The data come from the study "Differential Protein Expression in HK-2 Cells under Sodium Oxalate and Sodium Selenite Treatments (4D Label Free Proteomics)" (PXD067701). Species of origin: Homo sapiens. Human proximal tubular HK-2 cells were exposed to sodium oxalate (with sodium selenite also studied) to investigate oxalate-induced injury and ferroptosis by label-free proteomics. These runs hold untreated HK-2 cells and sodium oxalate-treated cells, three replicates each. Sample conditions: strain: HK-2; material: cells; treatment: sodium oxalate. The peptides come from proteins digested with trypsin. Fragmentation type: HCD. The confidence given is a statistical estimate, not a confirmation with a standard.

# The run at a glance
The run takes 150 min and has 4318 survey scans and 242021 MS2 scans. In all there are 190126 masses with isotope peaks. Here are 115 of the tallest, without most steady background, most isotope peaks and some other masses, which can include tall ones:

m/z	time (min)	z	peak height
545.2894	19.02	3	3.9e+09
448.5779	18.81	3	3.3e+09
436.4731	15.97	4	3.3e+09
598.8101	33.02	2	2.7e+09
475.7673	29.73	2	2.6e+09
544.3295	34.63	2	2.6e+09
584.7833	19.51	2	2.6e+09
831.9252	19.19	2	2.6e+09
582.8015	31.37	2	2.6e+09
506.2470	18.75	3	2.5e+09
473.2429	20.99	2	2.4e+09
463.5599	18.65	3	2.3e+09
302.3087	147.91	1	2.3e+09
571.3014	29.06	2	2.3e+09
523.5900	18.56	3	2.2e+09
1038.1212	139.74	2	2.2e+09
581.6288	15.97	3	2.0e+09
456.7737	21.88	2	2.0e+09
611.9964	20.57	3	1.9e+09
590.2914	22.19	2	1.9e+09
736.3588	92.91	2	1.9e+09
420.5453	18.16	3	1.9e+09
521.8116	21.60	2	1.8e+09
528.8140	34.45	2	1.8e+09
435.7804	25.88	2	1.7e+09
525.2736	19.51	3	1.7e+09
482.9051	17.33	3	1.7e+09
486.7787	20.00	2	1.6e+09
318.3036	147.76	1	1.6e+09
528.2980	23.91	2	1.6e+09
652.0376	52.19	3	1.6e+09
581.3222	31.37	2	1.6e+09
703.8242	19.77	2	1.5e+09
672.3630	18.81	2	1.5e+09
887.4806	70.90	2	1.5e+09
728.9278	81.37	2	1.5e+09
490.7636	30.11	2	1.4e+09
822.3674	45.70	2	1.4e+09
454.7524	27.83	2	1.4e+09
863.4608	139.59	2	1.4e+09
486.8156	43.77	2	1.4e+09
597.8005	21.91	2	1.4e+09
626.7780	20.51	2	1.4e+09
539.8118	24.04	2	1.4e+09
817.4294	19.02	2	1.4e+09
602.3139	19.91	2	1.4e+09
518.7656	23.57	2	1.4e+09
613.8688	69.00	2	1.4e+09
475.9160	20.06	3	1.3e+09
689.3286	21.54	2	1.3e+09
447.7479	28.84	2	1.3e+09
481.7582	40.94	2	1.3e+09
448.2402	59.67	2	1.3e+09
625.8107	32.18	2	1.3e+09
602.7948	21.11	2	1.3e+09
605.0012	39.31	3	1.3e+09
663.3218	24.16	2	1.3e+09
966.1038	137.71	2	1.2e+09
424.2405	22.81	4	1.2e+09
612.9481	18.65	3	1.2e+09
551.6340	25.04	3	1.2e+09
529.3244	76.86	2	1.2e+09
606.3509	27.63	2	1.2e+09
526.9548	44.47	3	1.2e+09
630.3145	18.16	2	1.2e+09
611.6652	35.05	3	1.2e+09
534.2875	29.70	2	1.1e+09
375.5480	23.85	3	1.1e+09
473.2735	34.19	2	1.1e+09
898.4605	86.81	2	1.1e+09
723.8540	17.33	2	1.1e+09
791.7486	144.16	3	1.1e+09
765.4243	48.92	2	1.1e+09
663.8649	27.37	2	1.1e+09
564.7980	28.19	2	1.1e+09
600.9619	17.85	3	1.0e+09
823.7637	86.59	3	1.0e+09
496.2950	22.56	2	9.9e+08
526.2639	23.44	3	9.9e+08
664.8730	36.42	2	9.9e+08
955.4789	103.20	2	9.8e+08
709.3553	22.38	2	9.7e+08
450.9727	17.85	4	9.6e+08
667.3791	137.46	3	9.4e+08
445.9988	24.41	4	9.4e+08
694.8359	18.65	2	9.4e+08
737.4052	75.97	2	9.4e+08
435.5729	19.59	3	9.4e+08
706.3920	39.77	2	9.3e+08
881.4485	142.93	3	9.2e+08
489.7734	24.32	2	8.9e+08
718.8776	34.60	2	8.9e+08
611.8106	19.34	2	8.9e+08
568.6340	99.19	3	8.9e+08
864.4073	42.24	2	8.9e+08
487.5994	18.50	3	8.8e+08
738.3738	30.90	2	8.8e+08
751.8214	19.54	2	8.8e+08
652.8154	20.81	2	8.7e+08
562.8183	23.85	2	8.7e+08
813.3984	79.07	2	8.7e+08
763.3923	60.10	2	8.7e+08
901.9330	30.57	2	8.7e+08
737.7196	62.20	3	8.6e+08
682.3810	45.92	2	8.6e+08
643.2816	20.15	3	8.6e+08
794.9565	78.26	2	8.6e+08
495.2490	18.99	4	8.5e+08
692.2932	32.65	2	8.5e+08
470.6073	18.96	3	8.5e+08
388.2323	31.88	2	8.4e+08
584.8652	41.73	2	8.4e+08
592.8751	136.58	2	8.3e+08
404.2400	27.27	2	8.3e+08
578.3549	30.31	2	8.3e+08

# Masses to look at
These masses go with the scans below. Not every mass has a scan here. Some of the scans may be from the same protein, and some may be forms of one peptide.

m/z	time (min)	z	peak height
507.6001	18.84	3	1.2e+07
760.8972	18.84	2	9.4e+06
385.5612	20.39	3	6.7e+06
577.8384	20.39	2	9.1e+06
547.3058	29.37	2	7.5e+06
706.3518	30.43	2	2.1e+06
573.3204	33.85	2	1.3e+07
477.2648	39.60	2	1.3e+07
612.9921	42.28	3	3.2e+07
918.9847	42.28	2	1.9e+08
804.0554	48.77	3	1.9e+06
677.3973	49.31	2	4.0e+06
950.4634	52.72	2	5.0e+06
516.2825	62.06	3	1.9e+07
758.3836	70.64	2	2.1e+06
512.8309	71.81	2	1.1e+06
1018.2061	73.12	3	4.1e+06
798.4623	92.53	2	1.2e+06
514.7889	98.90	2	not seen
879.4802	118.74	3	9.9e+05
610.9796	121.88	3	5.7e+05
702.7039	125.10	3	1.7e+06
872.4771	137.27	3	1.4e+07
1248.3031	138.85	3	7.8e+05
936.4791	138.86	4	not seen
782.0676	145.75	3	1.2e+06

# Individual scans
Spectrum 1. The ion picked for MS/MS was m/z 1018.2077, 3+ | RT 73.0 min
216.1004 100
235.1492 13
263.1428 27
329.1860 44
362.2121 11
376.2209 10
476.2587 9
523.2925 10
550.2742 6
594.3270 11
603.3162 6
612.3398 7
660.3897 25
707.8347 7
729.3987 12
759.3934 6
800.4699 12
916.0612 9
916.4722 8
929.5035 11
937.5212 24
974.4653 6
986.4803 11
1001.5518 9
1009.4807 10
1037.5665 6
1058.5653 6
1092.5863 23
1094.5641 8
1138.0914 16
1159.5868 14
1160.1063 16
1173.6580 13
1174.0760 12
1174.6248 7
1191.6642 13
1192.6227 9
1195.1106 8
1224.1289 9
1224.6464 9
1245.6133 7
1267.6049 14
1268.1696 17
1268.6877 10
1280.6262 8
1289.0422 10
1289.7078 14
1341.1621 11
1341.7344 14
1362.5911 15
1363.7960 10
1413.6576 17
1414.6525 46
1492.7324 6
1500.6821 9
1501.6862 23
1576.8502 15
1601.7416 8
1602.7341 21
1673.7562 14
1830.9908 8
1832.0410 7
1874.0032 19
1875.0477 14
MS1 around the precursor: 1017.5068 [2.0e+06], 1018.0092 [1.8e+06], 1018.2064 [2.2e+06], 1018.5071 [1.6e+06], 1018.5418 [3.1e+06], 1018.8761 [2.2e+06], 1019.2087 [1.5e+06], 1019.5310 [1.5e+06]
Explained peaks: 800.4699 (y7); 929.5035 (y8); 1092.5863 (y9); 1576.8502 (y13); 1874.0032 (y16); 937.5212 (y16++); 1001.5518 (y17++); 1058.5653 (y18++); 1159.5868 (y20++); 1195.1106 (y21++); 216.1004 (b2); 329.1860 (b3); 476.2587 (b4); 1174.6248 (y10-NH3); 729.3987 (y12-H2O++); 1280.6262 (y23-NH3++)
Potential peptides:
1. SQIFSTASDNQPTVTIK[+43.0058]VYEGERPLTK	less likely, 35%
Protein: Endoplasmic reticulum chaperone BiP (HSPA5, P11021), if the peptide is right

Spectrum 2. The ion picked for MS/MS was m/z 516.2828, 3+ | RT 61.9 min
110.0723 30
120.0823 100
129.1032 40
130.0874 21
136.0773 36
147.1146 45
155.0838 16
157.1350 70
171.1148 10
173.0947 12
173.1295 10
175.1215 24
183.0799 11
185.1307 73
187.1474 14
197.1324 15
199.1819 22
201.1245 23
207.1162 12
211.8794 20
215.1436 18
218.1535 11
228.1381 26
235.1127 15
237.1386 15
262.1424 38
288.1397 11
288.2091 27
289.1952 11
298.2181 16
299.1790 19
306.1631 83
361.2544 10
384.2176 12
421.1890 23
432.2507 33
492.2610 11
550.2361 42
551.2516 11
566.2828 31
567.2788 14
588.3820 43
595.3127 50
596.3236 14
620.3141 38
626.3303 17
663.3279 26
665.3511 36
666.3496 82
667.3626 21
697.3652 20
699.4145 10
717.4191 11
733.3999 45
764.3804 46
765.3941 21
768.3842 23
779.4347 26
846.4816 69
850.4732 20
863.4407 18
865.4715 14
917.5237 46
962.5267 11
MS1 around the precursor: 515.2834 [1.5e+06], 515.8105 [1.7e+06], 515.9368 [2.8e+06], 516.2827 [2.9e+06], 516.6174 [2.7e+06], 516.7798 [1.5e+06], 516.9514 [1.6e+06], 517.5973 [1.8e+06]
Explained peaks: 147.1146 (y1); 262.1424 (y2); 432.2507 (y4); 595.3127 (y5); 666.3496 (y6); 779.4347 (y7); 850.4732 (y8); 228.1381 (b2); 626.3303 (b6); 697.3652 (b7); 768.3842 (b8); 129.1032 (y1-H2O); 130.0874 (y1-NH3); 136.0773 (Imm-Y)
Potential peptides:
1. INEPTAAALAYGLDK	about even, 50%
2. INEPTAAAIAYGLDK	about even, 50%
Mass alone cannot separate the I and L versions.
Protein: Endoplasmic reticulum chaperone BiP (HSPA5, P11021) (or a close relative)

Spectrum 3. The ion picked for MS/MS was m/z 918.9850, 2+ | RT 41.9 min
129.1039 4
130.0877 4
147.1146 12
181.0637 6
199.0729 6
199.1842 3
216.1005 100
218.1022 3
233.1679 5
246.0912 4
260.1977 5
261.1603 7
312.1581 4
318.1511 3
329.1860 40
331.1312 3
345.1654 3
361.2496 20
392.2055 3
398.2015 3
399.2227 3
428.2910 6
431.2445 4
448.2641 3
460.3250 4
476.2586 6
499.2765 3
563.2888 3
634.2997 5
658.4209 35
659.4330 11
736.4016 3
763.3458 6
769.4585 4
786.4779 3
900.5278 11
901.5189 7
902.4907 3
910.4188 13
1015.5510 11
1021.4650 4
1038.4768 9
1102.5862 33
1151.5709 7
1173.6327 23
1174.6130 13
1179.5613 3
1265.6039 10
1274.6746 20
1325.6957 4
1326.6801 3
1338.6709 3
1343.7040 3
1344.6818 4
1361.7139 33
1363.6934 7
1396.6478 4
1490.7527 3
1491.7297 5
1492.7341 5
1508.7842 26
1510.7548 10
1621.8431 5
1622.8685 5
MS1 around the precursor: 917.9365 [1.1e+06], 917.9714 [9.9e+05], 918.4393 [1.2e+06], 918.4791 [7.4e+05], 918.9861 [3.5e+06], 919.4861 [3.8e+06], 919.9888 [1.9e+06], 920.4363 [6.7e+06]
Explained peaks: 147.1146 (y1); 260.1977 (y2); 361.2496 (y3); 460.3250 (y4); 658.4209 (y6); 786.4779 (y7); 900.5278 (y8); 1015.5510 (y9); 1102.5862 (y10); 1173.6327 (y11); 1274.6746 (y12); 1361.7139 (y13); 1508.7842 (y14); 1621.8431 (y15); 216.1005 (b2); 329.1860 (b3); 476.2586 (b4); 563.2888 (b5); 129.1039 (y1-H2O); 130.0877 (y1-NH3); 769.4585 (y7-NH3); 499.2765 (y9-H2O++); 1343.7040 (y13-H2O); 1344.6818 (y13-NH3); 1490.7527 (y14-H2O); 1491.7297 (y14-NH3); 199.0729 (b2-NH3); 312.1581 (b3-NH3); 448.2641 (a4); 1492.7341 (y14-NH3 13C)
Potential peptides:
1. SQIFSTASDNQPTVTIK	almost certain, 99%
Protein: Endoplasmic reticulum chaperone BiP (HSPA5, P11021)

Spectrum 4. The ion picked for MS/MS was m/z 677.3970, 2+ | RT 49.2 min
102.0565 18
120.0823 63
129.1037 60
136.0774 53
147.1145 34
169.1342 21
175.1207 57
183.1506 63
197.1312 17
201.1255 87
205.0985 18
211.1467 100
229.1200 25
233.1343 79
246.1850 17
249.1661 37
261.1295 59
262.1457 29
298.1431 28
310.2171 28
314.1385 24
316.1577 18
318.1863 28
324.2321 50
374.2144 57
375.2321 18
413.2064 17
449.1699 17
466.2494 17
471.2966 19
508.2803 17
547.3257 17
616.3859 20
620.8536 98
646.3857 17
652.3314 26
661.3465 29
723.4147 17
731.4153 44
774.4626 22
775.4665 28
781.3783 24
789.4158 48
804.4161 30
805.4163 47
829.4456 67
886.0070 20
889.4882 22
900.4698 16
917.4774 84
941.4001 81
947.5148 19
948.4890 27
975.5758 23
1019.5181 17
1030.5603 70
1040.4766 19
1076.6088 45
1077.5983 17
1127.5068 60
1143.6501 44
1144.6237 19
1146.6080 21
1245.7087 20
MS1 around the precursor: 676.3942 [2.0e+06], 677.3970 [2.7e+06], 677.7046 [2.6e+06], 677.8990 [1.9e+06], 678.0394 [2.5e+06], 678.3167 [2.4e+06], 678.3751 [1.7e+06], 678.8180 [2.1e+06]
Explained peaks: 175.1207 (y1); 661.3465 (y5); 789.4158 (y6); 917.4774 (y7); 1030.5603 (y8); 1143.6501 (y9); 620.8536 (y10++); 211.1467 (b2); 324.2321 (b3); 183.1506 (a2)
Potential peptides:
1. LPLLQQC[+57.0215]QVVR	almost certain, 99%
Protein: Ribonuclease inhibitor (RNH1, P13489)

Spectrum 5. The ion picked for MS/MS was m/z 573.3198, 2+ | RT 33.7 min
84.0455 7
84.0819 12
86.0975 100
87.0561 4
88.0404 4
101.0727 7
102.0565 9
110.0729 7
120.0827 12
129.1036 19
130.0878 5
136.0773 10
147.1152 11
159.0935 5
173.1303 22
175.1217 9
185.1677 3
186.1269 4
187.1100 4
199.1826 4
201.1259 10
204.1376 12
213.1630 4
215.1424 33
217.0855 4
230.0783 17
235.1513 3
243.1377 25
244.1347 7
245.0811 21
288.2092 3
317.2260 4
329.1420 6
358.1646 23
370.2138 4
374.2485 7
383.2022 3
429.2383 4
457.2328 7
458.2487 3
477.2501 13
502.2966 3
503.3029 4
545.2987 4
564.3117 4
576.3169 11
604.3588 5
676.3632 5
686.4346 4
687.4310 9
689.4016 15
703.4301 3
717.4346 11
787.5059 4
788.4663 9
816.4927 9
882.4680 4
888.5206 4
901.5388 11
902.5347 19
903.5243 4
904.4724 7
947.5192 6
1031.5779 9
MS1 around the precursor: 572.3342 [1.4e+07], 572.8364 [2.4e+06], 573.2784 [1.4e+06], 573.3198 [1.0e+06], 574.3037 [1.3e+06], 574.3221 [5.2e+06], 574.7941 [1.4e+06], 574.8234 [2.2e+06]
Explained peaks: 175.1217 (y1); 477.2501 (y5); 576.3169 (y6); 689.4016 (y7); 788.4663 (y8); 901.5388 (y9); 245.0811 (b2); 358.1646 (b3); 457.2328 (b4); 88.0404 (a1); 217.0855 (a2); 429.2383 (a4); 564.3117 (parent-H2O++); 84.0455 (Imm-E-H2O); 86.0975 (Imm-L/I); 102.0565 (Imm-E)
Potential peptides:
1. DEIVLVGGSTR	almost certain, 99%
Protein: Endoplasmic reticulum chaperone BiP (HSPA5, P11021)

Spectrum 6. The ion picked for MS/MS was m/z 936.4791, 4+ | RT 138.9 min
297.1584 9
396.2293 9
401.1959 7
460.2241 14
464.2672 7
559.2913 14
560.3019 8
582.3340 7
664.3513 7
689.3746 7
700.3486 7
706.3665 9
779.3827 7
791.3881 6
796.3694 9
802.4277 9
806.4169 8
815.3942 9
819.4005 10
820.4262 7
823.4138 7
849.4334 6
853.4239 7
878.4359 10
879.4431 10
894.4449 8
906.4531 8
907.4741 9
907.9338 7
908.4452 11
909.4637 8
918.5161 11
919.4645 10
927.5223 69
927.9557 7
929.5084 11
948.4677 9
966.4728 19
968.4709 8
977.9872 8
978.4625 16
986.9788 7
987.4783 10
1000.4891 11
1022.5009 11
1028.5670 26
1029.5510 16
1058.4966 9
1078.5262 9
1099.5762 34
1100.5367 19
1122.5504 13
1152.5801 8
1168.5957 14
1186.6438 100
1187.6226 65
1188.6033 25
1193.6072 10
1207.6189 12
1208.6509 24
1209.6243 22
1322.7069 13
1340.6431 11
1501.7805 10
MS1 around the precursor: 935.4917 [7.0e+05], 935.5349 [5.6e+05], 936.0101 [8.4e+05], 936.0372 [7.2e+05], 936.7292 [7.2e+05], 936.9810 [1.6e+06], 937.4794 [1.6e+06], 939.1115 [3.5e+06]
Explained peaks: 582.3340 (y4); 927.5223 (y7); 464.2672 (y7++); 1028.5670 (y8); 1099.5762 (y9); 1186.6438 (y10); 460.2241 (b4); 559.2913 (b5); 706.3665 (b6); 948.4677 (b8); 907.9338 (b15++); 986.9788 (b17++); 1022.5009 (b18++); 1168.5957 (y10-H2O); 806.4169 (y14-NH3++); 1100.5367 (y20-NH3++); 802.4277 (b7-NH3); 1029.5510 (b9-H2O); 927.9557 (b16-NH3++); 977.9872 (b17-H2O++); 978.4625 (b17-NH3++); 297.1584 (int PQA); 396.2293 (int PQAV); 987.4783 (b17++ 13C)
Potential peptides:
1. YPQAVFLEVDVHQC[+57.0215]QGTAATNNISATPTFLFFR	highly likely, 90%
Protein: Thioredoxin-like protein 1 (TXNL1, O43396)

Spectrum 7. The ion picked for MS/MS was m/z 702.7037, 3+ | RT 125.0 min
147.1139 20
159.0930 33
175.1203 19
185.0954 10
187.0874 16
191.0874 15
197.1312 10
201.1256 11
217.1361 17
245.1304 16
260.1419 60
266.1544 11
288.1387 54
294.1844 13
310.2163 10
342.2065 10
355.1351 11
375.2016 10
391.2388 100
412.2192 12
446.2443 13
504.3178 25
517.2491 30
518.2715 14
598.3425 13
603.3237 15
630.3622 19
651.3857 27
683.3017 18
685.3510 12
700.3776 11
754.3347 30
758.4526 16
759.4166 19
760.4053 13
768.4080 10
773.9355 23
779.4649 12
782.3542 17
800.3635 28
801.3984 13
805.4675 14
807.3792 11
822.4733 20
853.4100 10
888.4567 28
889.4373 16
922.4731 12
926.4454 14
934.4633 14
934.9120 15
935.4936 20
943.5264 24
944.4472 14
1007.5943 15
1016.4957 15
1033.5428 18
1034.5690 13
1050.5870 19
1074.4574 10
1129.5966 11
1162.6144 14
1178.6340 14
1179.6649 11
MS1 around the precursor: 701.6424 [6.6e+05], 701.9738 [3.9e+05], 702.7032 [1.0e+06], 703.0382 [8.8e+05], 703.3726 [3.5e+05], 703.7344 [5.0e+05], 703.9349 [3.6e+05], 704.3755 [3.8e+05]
Explained peaks: 147.1139 (y1); 294.1844 (y2); 391.2388 (y3); 504.3178 (y4); 651.3857 (y5); 822.4733 (y6); 1050.5870 (y8); 1178.6340 (y9); 288.1387 (b2); 800.3635 (b7); 805.4675 (y6-NH3); 782.3542 (b7-H2O); 260.1419 (a2); 412.2192 (int PSVQ); 159.0930 (Imm-W)
Potential peptides:
1. TWNDPSVQQDIK[+43.0058]FLPFK	more likely than not, 80%
2. [+43.0058]-TWNDPSVQQDIKFLPFK	less likely, 5%
Localization is not certain.
Protein: Endoplasmic reticulum chaperone BiP (HSPA5, P11021)

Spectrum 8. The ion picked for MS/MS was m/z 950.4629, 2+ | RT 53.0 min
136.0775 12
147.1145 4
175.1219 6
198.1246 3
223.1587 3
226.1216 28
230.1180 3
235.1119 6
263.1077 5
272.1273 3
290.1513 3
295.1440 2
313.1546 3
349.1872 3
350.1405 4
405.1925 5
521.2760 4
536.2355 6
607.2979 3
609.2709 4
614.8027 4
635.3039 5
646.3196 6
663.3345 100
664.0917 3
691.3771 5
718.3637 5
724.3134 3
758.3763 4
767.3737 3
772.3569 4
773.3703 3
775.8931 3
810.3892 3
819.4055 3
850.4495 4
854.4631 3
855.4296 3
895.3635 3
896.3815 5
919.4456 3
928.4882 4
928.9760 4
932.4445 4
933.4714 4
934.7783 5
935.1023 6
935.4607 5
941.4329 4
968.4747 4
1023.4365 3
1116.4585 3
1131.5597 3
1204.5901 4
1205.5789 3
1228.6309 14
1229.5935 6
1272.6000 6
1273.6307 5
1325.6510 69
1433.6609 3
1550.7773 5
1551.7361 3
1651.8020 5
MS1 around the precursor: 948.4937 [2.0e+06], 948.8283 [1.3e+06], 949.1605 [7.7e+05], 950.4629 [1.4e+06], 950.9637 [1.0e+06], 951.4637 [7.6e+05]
Explained peaks: 175.1219 (y1); 349.1872 (y3); 521.2760 (y5); 691.3771 (y7); 854.4631 (y8); 968.4747 (y9); 1131.5597 (y10); 1228.6309 (y11); 614.8027 (y11++); 1325.6510 (y12); 663.3345 (y12++); 1550.7773 (y14); 775.8931 (y14++); 819.4055 (y15++); 263.1077 (b2); 350.1405 (b3); 932.4445 (b8); 1551.7361 (b14); 718.3637 (y13-H2O++); 767.3737 (y14-NH3++); 810.3892 (y15-H2O++); 235.1119 (a2); 941.4329 (parent-H2O++); 198.1246 (int PQ-CO); 226.1216 (int PQ); 295.1440 (int SPQ-H2O); 313.1546 (int SPQ); 609.2709 (int PYNYA); 136.0775 (Imm-Y)
Potential peptides:
1. DFSPQPPYNYAVTASSR	almost certain, 99%
Protein: U3 small nucleolar RNA-associated protein 15 homolog (UTP15, Q8TED0)

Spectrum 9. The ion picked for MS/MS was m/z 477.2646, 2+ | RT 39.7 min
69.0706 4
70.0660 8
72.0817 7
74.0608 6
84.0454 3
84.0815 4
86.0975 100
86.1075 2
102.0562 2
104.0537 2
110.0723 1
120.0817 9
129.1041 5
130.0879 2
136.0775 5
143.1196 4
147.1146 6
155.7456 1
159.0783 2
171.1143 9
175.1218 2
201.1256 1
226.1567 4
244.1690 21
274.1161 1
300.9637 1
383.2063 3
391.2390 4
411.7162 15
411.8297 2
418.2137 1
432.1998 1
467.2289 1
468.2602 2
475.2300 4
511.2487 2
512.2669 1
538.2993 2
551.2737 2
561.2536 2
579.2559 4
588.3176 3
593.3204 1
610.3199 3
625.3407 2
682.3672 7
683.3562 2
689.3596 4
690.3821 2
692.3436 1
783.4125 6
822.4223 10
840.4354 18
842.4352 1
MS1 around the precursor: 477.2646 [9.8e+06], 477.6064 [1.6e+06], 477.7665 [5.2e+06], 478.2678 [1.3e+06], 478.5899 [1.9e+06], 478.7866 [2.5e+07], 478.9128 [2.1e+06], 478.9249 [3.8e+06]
Explained peaks: 147.1146 (y1); 244.1690 (y2); 391.2390 (y3); 625.3407 (y5); 682.3672 (y6); 783.4125 (y7); 840.4354 (y8); 171.1143 (b2); 129.1041 (y1-H2O); 130.0879 (y1-NH3); 226.1567 (y2-H2O); 383.2063 (y7-H2O++); 822.4223 (y8-H2O); 411.7162 (y8-H2O++); 692.3436 (b7-H2O); 143.1196 (a2); 468.2602 (parent-H2O++); 159.0783 (int GT); 70.0660 (Imm-P); 74.0608 (Imm-T); 84.0815 (Imm-K-NH3); 86.0975 (Imm-L/I); 120.0817 (Imm-F)
Potential peptides:
1. IGTGSFFPK	almost certain, 99%
Protein: Isoform 1 of Four and a half LIM domains protein 1 (FHL1, Q13642-1) (or a close relative)

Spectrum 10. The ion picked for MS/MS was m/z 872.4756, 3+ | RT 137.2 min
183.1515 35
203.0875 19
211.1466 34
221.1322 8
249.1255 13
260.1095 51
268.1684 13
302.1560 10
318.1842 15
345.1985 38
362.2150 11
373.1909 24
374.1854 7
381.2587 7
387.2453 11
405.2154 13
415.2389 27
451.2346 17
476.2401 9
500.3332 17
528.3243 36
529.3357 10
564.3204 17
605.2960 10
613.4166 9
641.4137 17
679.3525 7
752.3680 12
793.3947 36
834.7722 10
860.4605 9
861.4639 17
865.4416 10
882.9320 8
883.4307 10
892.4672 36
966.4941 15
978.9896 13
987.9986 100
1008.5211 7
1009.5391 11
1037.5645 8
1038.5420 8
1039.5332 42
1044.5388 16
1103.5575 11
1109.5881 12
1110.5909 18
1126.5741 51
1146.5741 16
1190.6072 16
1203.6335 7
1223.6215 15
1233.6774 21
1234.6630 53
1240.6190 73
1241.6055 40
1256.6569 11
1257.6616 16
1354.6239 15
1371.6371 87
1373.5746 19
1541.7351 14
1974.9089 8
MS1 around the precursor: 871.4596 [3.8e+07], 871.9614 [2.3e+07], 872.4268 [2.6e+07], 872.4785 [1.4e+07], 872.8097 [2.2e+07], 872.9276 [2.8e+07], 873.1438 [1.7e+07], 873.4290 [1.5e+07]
Explained peaks: 318.1842 (y3); 405.2154 (y4); 605.2960 (y6); 752.3680 (y7); 865.4416 (y8); 966.4941 (y9); 1103.5575 (y10); 1190.6072 (y11); 882.9320 (y17++); 987.9986 (y19++); 1044.5388 (y20++); 1146.5741 (y22++); 834.7722 (y24+++); 211.1466 (b2); 381.2587 (b4); 528.3243 (b5); 641.4137 (b6); 978.9896 (y19-H2O++); 183.1515 (a2); 613.4166 (a6); 268.1684 (int PIG); 415.2389 (int PIGF); 883.4307 (y17++ 13C)
Potential peptides:
1. IPIGFIPLGETSSLSHTLFAESGNK	highly likely, 90%
Protein: Acylglycerol kinase, mitochondrial (AGK, Q53H12)

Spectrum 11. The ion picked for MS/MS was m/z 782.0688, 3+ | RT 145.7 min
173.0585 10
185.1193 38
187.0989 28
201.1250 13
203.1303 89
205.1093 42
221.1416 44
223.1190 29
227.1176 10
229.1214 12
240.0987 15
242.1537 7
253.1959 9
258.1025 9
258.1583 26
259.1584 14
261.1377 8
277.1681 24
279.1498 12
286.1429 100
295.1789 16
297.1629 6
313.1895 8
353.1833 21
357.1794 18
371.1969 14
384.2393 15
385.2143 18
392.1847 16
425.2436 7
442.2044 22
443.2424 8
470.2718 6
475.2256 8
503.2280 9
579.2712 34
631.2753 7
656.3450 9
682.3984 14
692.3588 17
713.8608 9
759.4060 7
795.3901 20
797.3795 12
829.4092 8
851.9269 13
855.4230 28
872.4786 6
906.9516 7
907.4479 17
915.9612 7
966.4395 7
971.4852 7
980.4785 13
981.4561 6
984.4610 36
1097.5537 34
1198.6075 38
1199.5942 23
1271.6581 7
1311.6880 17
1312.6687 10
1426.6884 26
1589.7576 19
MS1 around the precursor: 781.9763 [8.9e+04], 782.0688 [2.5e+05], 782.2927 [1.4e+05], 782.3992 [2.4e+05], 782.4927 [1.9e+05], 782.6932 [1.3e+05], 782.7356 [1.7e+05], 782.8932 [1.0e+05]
Explained peaks: 851.9269 (y17++); 384.2393 (b3); 221.1416 (b4++); 1271.6581 (b13); 906.9516 (b19++); 971.4852 (b20++); 656.3450 (y7-H2O)
Potential peptides:
1. ARRGGGSGGHHQLQEAAAAEGAQK	more likely than not, 70%
2. LQEAAEAM[+15.9949]GVANARNASLERAR	less likely, 20%
The evidence is split between these peptides.
Protein: Signal peptide peptidase-like 2C (SPPL2C, Q8IUH8), if the peptide is right

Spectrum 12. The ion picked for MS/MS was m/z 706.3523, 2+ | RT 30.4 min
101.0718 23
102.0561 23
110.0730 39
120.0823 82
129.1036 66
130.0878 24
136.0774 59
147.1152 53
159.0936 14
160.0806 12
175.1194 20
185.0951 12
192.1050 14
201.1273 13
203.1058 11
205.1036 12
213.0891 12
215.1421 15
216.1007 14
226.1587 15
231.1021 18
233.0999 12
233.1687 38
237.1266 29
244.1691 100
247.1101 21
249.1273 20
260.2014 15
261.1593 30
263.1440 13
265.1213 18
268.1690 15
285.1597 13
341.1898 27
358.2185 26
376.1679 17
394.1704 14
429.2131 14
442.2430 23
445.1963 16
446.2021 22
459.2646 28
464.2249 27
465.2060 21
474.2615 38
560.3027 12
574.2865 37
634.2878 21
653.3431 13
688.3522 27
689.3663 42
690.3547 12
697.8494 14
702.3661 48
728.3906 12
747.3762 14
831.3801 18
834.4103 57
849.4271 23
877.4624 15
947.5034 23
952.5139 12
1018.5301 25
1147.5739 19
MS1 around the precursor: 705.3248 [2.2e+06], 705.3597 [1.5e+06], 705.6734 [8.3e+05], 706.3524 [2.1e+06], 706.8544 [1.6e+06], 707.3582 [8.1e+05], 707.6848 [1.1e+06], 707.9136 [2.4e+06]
Explained peaks: 147.1152 (y1); 474.2615 (y4); 634.2878 (y5); 747.3762 (y6); 834.4103 (y7); 947.5034 (y8); 1018.5301 (y9); 1147.5739 (y10); 574.2865 (y10++); 265.1213 (b2); 394.1704 (b3); 465.2060 (b4); 129.1036 (y1-H2O); 130.0878 (y1-NH3); 247.1101 (b2-H2O); 237.1266 (a2); 697.8494 (parent-NH3++); 102.0561 (Imm-E); 136.0774 (Imm-Y)
Potential peptides:
1. YTEAISLC[+57.0215]PTEK	almost certain, 99%
Protein: Mitochondrial import receptor subunit TOM70 (TOMM70, O94826)

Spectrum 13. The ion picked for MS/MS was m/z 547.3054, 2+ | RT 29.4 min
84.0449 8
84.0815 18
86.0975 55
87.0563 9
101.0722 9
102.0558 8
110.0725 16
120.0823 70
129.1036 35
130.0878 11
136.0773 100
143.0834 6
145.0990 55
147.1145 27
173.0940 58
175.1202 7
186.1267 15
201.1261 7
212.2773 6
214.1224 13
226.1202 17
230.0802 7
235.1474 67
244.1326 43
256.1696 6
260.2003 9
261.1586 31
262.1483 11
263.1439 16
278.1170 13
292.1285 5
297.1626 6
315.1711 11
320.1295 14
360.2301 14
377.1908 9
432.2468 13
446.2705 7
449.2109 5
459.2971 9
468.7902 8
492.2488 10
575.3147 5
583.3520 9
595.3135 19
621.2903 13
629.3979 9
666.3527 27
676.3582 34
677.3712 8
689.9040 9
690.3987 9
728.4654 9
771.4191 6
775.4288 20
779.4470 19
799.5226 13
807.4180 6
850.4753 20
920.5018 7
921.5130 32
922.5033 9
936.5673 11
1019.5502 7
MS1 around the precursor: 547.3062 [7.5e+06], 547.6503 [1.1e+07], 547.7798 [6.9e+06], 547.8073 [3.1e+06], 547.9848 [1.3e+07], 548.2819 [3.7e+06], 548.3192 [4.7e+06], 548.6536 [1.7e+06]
Explained peaks: 147.1145 (y1); 432.2468 (y4); 595.3135 (y5); 666.3527 (y6); 850.4753 (y8); 921.5130 (y9); 173.0940 (b2); 244.1326 (b3); 315.1711 (b4); 129.1036 (y1-H2O); 130.0878 (y1-NH3); 226.1202 (b3-H2O); 297.1626 (b4-H2O); 145.0990 (a2); 143.0834 (int AA); 214.1224 (int AAA); 256.1696 (int AAL); 449.2109 (int YGLD); 84.0815 (Imm-K-NH3); 86.0975 (Imm-L/I); 136.0773 (Imm-Y)
Potential peptides:
1. TAAALAYGLDK	about even, 50%
2. TAAAIAYGLDK	about even, 50%
Mass alone cannot separate the I and L versions.
Protein: Endoplasmic reticulum chaperone BiP (HSPA5, P11021) (or a close relative)

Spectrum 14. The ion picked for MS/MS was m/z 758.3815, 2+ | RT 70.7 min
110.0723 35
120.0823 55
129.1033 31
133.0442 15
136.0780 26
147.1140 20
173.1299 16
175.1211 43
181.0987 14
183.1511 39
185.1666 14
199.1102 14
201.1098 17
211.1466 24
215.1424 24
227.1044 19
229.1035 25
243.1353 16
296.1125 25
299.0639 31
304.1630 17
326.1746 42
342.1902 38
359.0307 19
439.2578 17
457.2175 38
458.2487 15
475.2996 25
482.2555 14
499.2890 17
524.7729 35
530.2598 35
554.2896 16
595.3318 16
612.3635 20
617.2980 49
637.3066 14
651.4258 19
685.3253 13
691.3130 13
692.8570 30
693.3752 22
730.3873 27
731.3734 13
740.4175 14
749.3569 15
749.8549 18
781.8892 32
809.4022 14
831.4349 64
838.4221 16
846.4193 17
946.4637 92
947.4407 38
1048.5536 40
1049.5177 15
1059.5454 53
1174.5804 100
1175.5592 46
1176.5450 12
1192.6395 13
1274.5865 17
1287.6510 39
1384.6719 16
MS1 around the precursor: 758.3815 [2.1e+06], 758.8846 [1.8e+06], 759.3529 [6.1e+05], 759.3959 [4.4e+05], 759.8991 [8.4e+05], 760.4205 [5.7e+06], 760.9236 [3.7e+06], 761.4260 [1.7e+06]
Explained peaks: 175.1211 (y1); 304.1630 (y2); 530.2598 (y4); 617.2980 (y5); 730.3873 (y6); 831.4349 (y7); 946.4637 (y8); 1059.5454 (y9); 1174.5804 (y10); 1287.6510 (y11); 692.8570 (y12++); 229.1035 (b2); 342.1902 (b3); 457.2175 (b4); 685.3253 (b6); 201.1098 (a2); 749.3569 (parent-H2O++); 749.8549 (parent-NH3++); 183.1511 (int PI-CO); 199.1102 (int PE-CO); 211.1466 (int PI); 215.1424 (int TL); 227.1044 (int PE); 326.1746 (int PID); 439.2578 (int PIDL); 554.2896 (int PIDLD)
Potential peptides:
1. MPIDLDTLSPEER	almost certain, 99%
Protein: Large ribosomal subunit protein mL55 (MRPL55, Q7Z7F7)

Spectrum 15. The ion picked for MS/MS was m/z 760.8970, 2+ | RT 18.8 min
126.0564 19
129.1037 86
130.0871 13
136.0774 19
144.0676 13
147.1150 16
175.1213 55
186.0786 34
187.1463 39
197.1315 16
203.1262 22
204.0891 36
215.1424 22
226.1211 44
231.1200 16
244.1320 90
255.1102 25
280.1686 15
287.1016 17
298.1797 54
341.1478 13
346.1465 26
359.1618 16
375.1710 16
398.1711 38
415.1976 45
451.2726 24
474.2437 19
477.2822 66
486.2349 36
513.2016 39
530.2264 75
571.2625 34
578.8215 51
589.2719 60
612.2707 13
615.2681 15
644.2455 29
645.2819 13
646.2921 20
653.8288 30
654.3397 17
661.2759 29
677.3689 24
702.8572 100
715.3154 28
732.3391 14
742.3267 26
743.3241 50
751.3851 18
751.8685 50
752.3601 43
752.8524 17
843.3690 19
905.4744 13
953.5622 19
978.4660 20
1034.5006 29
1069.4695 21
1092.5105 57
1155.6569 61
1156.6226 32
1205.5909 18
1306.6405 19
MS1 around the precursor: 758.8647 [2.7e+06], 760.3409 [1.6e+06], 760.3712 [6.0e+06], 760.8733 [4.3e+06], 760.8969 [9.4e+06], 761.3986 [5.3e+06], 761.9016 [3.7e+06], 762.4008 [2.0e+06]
Explained peaks: 147.1150 (y1); 978.4660 (y8); 1092.5105 (y9); 1205.5909 (y10); 1306.6405 (y11); 653.8288 (y11++); 215.1424 (b2); 129.1037 (y1-H2O); 130.0871 (y1-NH3); 197.1315 (b2-H2O); 298.1797 (b3-H2O); 187.1463 (a2); 751.8685 (parent-H2O++); 752.3601 (parent-NH3++)
Potential peptides:
1. LTTINC[+57.0215]EEGDKLK	highly likely, 90%
Protein: Gamma-interferon-inducible protein 16 (IFI16, Q16666)

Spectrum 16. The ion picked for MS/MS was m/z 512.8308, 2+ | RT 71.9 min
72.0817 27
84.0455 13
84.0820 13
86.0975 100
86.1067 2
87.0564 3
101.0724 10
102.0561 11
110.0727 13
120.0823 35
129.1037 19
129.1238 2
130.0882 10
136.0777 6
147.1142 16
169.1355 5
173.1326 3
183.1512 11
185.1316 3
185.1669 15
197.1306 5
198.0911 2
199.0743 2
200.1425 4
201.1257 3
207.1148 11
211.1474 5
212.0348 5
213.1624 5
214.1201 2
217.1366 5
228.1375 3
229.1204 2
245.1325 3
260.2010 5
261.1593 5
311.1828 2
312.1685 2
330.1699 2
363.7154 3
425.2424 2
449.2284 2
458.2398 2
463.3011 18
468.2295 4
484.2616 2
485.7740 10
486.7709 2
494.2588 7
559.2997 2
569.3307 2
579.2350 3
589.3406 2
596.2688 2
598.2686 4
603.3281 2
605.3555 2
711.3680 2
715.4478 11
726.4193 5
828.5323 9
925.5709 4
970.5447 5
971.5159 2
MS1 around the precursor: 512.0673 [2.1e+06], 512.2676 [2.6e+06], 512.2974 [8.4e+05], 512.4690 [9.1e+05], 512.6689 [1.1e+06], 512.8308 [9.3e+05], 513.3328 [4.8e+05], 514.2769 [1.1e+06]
Explained peaks: 147.1142 (y1); 260.2010 (y2); 715.4478 (y6); 828.5323 (y7); 925.5709 (y8); 463.3011 (y8++); 197.1306 (b2); 425.2424 (b4); 129.1037 (y1-H2O); 130.0882 (y1-NH3); 169.1355 (a2); 72.0817 (Imm-V); 84.0455 (Imm-Q-NH3); 84.0820 (Imm-K-NH3); 86.0975 (Imm-L/I); 101.0724 (Imm-Q)
Potential peptides:
1. VPLDVLQIK	almost certain, 99%
Protein: Acylglycerol kinase, mitochondrial (AGK, Q53H12)

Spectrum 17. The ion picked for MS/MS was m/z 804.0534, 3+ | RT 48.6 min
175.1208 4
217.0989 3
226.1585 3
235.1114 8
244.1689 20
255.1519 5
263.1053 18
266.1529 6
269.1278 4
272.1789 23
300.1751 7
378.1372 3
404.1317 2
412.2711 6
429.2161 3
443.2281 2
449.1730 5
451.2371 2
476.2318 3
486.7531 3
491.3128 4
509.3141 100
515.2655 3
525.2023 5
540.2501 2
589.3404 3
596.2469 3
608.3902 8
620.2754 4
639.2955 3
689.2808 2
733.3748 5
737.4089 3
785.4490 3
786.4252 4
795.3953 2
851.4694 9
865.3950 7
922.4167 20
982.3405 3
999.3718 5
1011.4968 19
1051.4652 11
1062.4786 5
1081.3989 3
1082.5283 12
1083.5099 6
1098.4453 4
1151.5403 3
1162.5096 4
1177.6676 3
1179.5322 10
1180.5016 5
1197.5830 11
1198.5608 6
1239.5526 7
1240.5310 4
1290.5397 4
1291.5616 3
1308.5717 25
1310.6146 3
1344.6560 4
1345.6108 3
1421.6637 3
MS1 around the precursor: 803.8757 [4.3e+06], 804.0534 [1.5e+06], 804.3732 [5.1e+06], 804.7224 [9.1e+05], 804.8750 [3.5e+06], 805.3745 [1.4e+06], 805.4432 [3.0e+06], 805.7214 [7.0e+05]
Explained peaks: 1239.5526 (y10); 620.2754 (y10++); 733.3748 (b8); 451.2371 (b10++); 486.7531 (b11++); 515.2655 (b12++)
Potential peptides:
1. [+42.0106]-AHIPSGGAPAAGAAPMGPQYC[+57.0215]VC[+57.0215]K	about even, 60%
Protein: Copine-2 (CPNE2, Q96FN4), if the peptide is right

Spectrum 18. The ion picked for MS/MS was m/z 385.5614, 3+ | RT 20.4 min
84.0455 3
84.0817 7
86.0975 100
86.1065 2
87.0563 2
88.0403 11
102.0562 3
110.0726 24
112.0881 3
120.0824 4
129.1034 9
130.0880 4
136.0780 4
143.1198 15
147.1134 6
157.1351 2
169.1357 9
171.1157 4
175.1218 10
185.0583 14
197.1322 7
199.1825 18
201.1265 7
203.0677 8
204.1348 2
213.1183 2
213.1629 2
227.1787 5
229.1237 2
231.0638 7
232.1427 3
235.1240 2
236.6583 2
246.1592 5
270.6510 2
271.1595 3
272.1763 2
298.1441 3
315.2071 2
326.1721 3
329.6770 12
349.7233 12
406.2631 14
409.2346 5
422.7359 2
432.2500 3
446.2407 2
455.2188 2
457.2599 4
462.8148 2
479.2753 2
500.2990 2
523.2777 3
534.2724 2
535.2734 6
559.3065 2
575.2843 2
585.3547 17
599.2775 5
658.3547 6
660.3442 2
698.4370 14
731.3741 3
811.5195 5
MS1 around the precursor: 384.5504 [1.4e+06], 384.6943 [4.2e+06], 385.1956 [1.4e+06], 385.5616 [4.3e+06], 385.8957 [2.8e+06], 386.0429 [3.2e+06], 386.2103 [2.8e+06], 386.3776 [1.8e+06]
Explained peaks: 147.1134 (y1); 315.2071 (y3); 585.3547 (y5); 698.4370 (y6); 349.7233 (y6++); 811.5195 (y7); 406.2631 (y7++); 462.8148 (y8++); 231.0638 (b2); 129.1034 (y1-H2O); 130.0880 (y1-NH3); 201.1265 (y2-NH3); 88.0403 (a1); 203.0677 (a2); 199.1825 (int IL-CO); 227.1787 (int IL); 84.0817 (Imm-K-NH3); 86.0975 (Imm-L/I); 87.0563 (Imm-N); 112.0881 (Imm-R-NH3)
Potential peptides:
1. DDILINRPAK	almost certain, 99%
Protein: U3 small nucleolar RNA-associated protein 15 homolog (UTP15, Q8TED0)

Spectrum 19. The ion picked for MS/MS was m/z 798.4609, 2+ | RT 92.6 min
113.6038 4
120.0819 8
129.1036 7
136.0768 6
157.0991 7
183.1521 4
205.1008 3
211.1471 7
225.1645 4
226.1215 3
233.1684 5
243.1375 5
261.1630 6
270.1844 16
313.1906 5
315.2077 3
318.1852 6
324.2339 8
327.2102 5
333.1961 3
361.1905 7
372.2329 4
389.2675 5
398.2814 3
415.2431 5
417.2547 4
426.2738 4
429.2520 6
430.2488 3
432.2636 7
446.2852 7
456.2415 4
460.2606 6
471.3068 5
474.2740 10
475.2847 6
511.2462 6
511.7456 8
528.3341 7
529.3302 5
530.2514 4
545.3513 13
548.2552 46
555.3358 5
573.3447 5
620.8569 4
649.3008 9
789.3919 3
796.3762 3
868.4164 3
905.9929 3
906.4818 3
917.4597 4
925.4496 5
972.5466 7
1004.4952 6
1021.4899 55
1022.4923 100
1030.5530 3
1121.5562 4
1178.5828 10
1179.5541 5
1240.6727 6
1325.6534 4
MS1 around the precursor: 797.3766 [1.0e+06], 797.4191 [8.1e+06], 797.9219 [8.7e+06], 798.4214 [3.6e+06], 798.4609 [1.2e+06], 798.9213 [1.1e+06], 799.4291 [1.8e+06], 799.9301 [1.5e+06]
Explained peaks: 789.3919 (y6); 917.4597 (y7); 1030.5530 (y8); 1240.6727 (y10); 620.8569 (y10++); 243.1375 (b2)
Potential peptides:
1. ELLPLLQQC[+57.0215]QVVR	less likely, 30%
Protein: Ribonuclease inhibitor (RNH1, P13489), if the peptide is right

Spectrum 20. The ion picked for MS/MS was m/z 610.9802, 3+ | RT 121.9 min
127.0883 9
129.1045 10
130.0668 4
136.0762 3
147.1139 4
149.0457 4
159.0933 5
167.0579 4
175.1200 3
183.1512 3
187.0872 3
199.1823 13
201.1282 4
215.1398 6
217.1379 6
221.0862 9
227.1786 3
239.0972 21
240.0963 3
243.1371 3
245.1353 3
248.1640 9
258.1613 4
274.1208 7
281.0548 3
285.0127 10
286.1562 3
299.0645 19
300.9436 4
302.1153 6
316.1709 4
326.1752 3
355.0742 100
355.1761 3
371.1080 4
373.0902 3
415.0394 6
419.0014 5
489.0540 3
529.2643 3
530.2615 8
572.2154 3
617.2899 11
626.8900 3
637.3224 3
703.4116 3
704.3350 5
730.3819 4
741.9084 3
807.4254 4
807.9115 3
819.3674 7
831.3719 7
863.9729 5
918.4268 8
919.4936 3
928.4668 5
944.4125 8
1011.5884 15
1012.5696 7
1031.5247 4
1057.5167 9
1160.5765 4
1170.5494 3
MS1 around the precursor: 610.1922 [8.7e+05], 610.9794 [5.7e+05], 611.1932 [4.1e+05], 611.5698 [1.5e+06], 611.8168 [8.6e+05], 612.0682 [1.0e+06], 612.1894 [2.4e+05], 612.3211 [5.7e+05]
Relative to scan 14, the neutral mass is about 315.17 Da heavier. The peaks in common include that scan's y1, y4, y5 and y6.
Explained peaks: 175.1200 (y1); 530.2615 (y4); 617.2899 (y5); 730.3819 (y6); 245.1353 (b2); 316.1709 (b3); 286.1562 (y2-H2O); 217.1379 (a2)
Potential peptides:
1. MLAMPIDLDTLSPEER	highly likely, 90%
Protein: Large ribosomal subunit protein mL55 (MRPL55, Q7Z7F7)

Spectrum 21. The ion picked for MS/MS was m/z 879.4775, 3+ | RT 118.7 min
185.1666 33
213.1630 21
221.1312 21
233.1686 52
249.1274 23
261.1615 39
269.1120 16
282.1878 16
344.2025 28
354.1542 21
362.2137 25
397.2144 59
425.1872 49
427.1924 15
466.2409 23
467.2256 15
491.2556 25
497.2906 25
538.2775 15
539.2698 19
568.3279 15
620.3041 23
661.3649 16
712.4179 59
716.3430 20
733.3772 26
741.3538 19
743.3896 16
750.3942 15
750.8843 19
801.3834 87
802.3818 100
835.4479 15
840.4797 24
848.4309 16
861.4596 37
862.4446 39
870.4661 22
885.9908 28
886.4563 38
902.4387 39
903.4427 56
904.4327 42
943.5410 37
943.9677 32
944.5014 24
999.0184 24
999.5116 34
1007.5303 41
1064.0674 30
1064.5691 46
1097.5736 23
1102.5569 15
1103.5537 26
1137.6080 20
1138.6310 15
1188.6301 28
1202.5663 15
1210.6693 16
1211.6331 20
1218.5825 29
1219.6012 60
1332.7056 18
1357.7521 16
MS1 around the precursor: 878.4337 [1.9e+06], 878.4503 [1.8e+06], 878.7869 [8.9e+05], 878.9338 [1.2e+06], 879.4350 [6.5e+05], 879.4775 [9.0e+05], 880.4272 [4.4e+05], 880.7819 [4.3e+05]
Explained peaks: 712.4179 (y6); 1210.6693 (y10); 1357.7521 (y11); 885.9908 (y15++); 1007.5303 (y17++); 1064.0674 (y18++); 1137.6080 (y19++); 261.1615 (b2); 362.2137 (b3); 999.0184 (y17-NH3++); 344.2025 (b3-H2O); 491.2556 (b4-H2O); 848.4309 (b7-NH3); 233.1686 (a2); 999.5116 (y17-NH3++ 13C); 1064.5691 (y18++ 13C)
Potential peptides:
1. FLTFLQDGEVQFLQEKPAQQLR isolated at M+1	about even, 55%
Protein: Transformation/transcription domain-associated protein (TRRAP, Q9Y4A5), if the peptide is right

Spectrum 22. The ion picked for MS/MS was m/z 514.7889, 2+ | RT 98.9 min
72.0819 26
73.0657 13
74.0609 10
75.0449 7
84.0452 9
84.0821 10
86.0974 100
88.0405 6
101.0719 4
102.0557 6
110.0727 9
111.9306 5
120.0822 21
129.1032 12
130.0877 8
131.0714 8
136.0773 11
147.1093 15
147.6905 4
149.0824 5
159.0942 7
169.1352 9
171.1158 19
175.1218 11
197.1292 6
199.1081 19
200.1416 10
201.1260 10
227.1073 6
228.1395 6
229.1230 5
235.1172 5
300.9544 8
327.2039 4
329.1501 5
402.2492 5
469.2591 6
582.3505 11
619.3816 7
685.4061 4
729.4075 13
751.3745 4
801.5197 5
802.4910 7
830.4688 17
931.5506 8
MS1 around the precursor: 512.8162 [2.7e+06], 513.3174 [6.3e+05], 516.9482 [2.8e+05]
Explained peaks: 175.1218 (y1); 469.2591 (y3); 582.3505 (y4); 729.4075 (y5); 830.4688 (y6); 199.1081 (b2); 74.0609 (a1); 171.1158 (a2); 86.0974 (Imm-L/I); 120.0822 (Imm-F)
Potential peptides:
1. TPTFLFFR	almost certain, 99%
Protein: Thioredoxin-like protein 1 (TXNL1, O43396)

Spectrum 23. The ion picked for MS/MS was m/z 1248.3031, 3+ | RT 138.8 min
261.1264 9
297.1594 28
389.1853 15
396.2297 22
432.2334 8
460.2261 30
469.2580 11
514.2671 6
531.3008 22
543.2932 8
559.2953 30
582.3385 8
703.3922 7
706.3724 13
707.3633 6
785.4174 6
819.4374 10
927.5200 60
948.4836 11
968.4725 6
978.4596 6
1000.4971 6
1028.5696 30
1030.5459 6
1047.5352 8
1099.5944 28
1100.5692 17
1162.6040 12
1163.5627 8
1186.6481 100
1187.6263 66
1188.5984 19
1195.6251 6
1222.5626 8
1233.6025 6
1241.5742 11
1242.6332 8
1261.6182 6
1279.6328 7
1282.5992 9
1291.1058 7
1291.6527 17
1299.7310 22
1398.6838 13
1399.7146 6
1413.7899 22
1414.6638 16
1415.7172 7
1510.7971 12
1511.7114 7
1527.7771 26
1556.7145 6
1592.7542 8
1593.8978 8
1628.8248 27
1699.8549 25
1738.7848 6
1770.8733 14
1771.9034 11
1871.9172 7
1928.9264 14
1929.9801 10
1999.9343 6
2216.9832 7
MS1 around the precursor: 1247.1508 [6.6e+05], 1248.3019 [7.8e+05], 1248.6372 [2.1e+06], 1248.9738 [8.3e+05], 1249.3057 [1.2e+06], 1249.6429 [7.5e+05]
Same neutral mass as scan 6, in a different charge state and at about the same time. Recurring here: that scan's b4, b5, b8, y4, y7, y8, y9 and y10.
Explained peaks: 469.2580 (y3); 582.3385 (y4); 927.5200 (y7); 1028.5696 (y8); 1099.5944 (y9); 1186.6481 (y10); 1299.7310 (y11); 1527.7771 (y13); 1628.8248 (y14); 1699.8549 (y15); 1592.7542 (y28++); 261.1264 (b2); 389.1853 (b3); 460.2261 (b4); 559.2953 (b5); 819.4374 (b7); 948.4836 (b8); 1047.5352 (b9); 1398.6838 (b12); 1222.5626 (b22++); 1510.7971 (y13-NH3); 1282.5992 (y23-NH3++); 978.4596 (b17-NH3++); 1871.9172 (parent++); 543.2932 (int PQAVF)
Potential peptides:
1. YPQAVFLEVDVHQC[+57.0215]QGTAATNNISATPTFLFFR	almost certain, 99%
Protein: Thioredoxin-like protein 1 (TXNL1, O43396)

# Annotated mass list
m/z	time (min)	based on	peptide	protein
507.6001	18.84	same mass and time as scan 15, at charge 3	LTTINC[+57.0215]EEGDKLK	IFI16
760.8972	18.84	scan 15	LTTINC[+57.0215]EEGDKLK	IFI16
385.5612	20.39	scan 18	DDILINRPAK	UTP15
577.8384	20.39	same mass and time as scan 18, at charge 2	DDILINRPAK	UTP15
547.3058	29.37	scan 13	TAAALAYGLDK (I or L uncertain)	HSPA5 (or a close relative)
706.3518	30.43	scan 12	YTEAISLC[+57.0215]PTEK	TOMM70
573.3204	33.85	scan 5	DEIVLVGGSTR	HSPA5
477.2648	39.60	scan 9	IGTGSFFPK	FHL1 (or a close relative)
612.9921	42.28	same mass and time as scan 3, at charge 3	SQIFSTASDNQPTVTIK	HSPA5
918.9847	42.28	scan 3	SQIFSTASDNQPTVTIK	HSPA5
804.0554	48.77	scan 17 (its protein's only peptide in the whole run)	[+42.0106]-AHIPSGGAPAAGAAPMGPQYC[+57.0215]VC[+57.0215]K (uncertain)	CPNE2, if the peptide is right (rests on one peptide)
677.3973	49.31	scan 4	LPLLQQC[+57.0215]QVVR	RNH1
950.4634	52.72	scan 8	DFSPQPPYNYAVTASSR	UTP15
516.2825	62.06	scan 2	INEPTAAALAYGLDK (I or L uncertain)	HSPA5 (or a close relative)
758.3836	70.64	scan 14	MPIDLDTLSPEER	MRPL55
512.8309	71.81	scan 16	VPLDVLQIK	AGK
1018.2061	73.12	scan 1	SQIFSTASDNQPTVTIK[+43.0058]VYEGERPLTK (only a guess)	HSPA5, if the peptide is right
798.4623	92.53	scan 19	ELLPLLQQC[+57.0215]QVVR (only a guess)	RNH1, if the peptide is right
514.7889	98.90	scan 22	TPTFLFFR	TXNL1
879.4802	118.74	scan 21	FLTFLQDGEVQFLQEKPAQQLR isolated at M+1 (uncertain)	TRRAP, if the peptide is right
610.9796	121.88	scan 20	MLAMPIDLDTLSPEER	MRPL55
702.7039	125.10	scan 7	TWNDPSVQQDIK[+43.0058]FLPFK (site uncertain)	HSPA5
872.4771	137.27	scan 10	IPIGFIPLGETSSLSHTLFAESGNK	AGK
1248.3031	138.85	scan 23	YPQAVFLEVDVHQC[+57.0215]QGTAATNNISATPTFLFFR	TXNL1
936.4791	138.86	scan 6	YPQAVFLEVDVHQC[+57.0215]QGTAATNNISATPTFLFFR	TXNL1
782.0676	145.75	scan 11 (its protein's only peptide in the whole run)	ARRGGGSGGHHQLQEAAAAEGAQK (uncertain)	SPPL2C, if the peptide is right (rests on one peptide)

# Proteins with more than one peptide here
- Scans 2, 3, 5, 7 and 13: 5 peptides of Endoplasmic reticulum chaperone BiP (HSPA5, P11021). These scans cover residues 102-118, 199-213, 357-367 and 448-464 of its 654 residues. 2 of the peptides could also come from a close relative. Scan 1 may belong here too.
- Scans 6, 22 and 23: 2 peptides of Thioredoxin-like protein 1 (TXNL1, O43396). These scans cover residues 51-83 of its 289 residues.
- Scans 8 and 18: 2 peptides of U3 small nucleolar RNA-associated protein 15 homolog (UTP15, Q8TED0). These scans cover residues 45-61 and 349-358 of its 518 residues.
- Scans 10 and 16: 2 peptides of Acylglycerol kinase, mitochondrial (AGK, Q53H12). These scans cover residues 147-171 and 188-196 of its 422 residues.
- Scans 14 and 20: 2 peptides of Large ribosomal subunit protein mL55 (MRPL55, Q7Z7F7). These scans cover residues 74-89 of its 128 residues.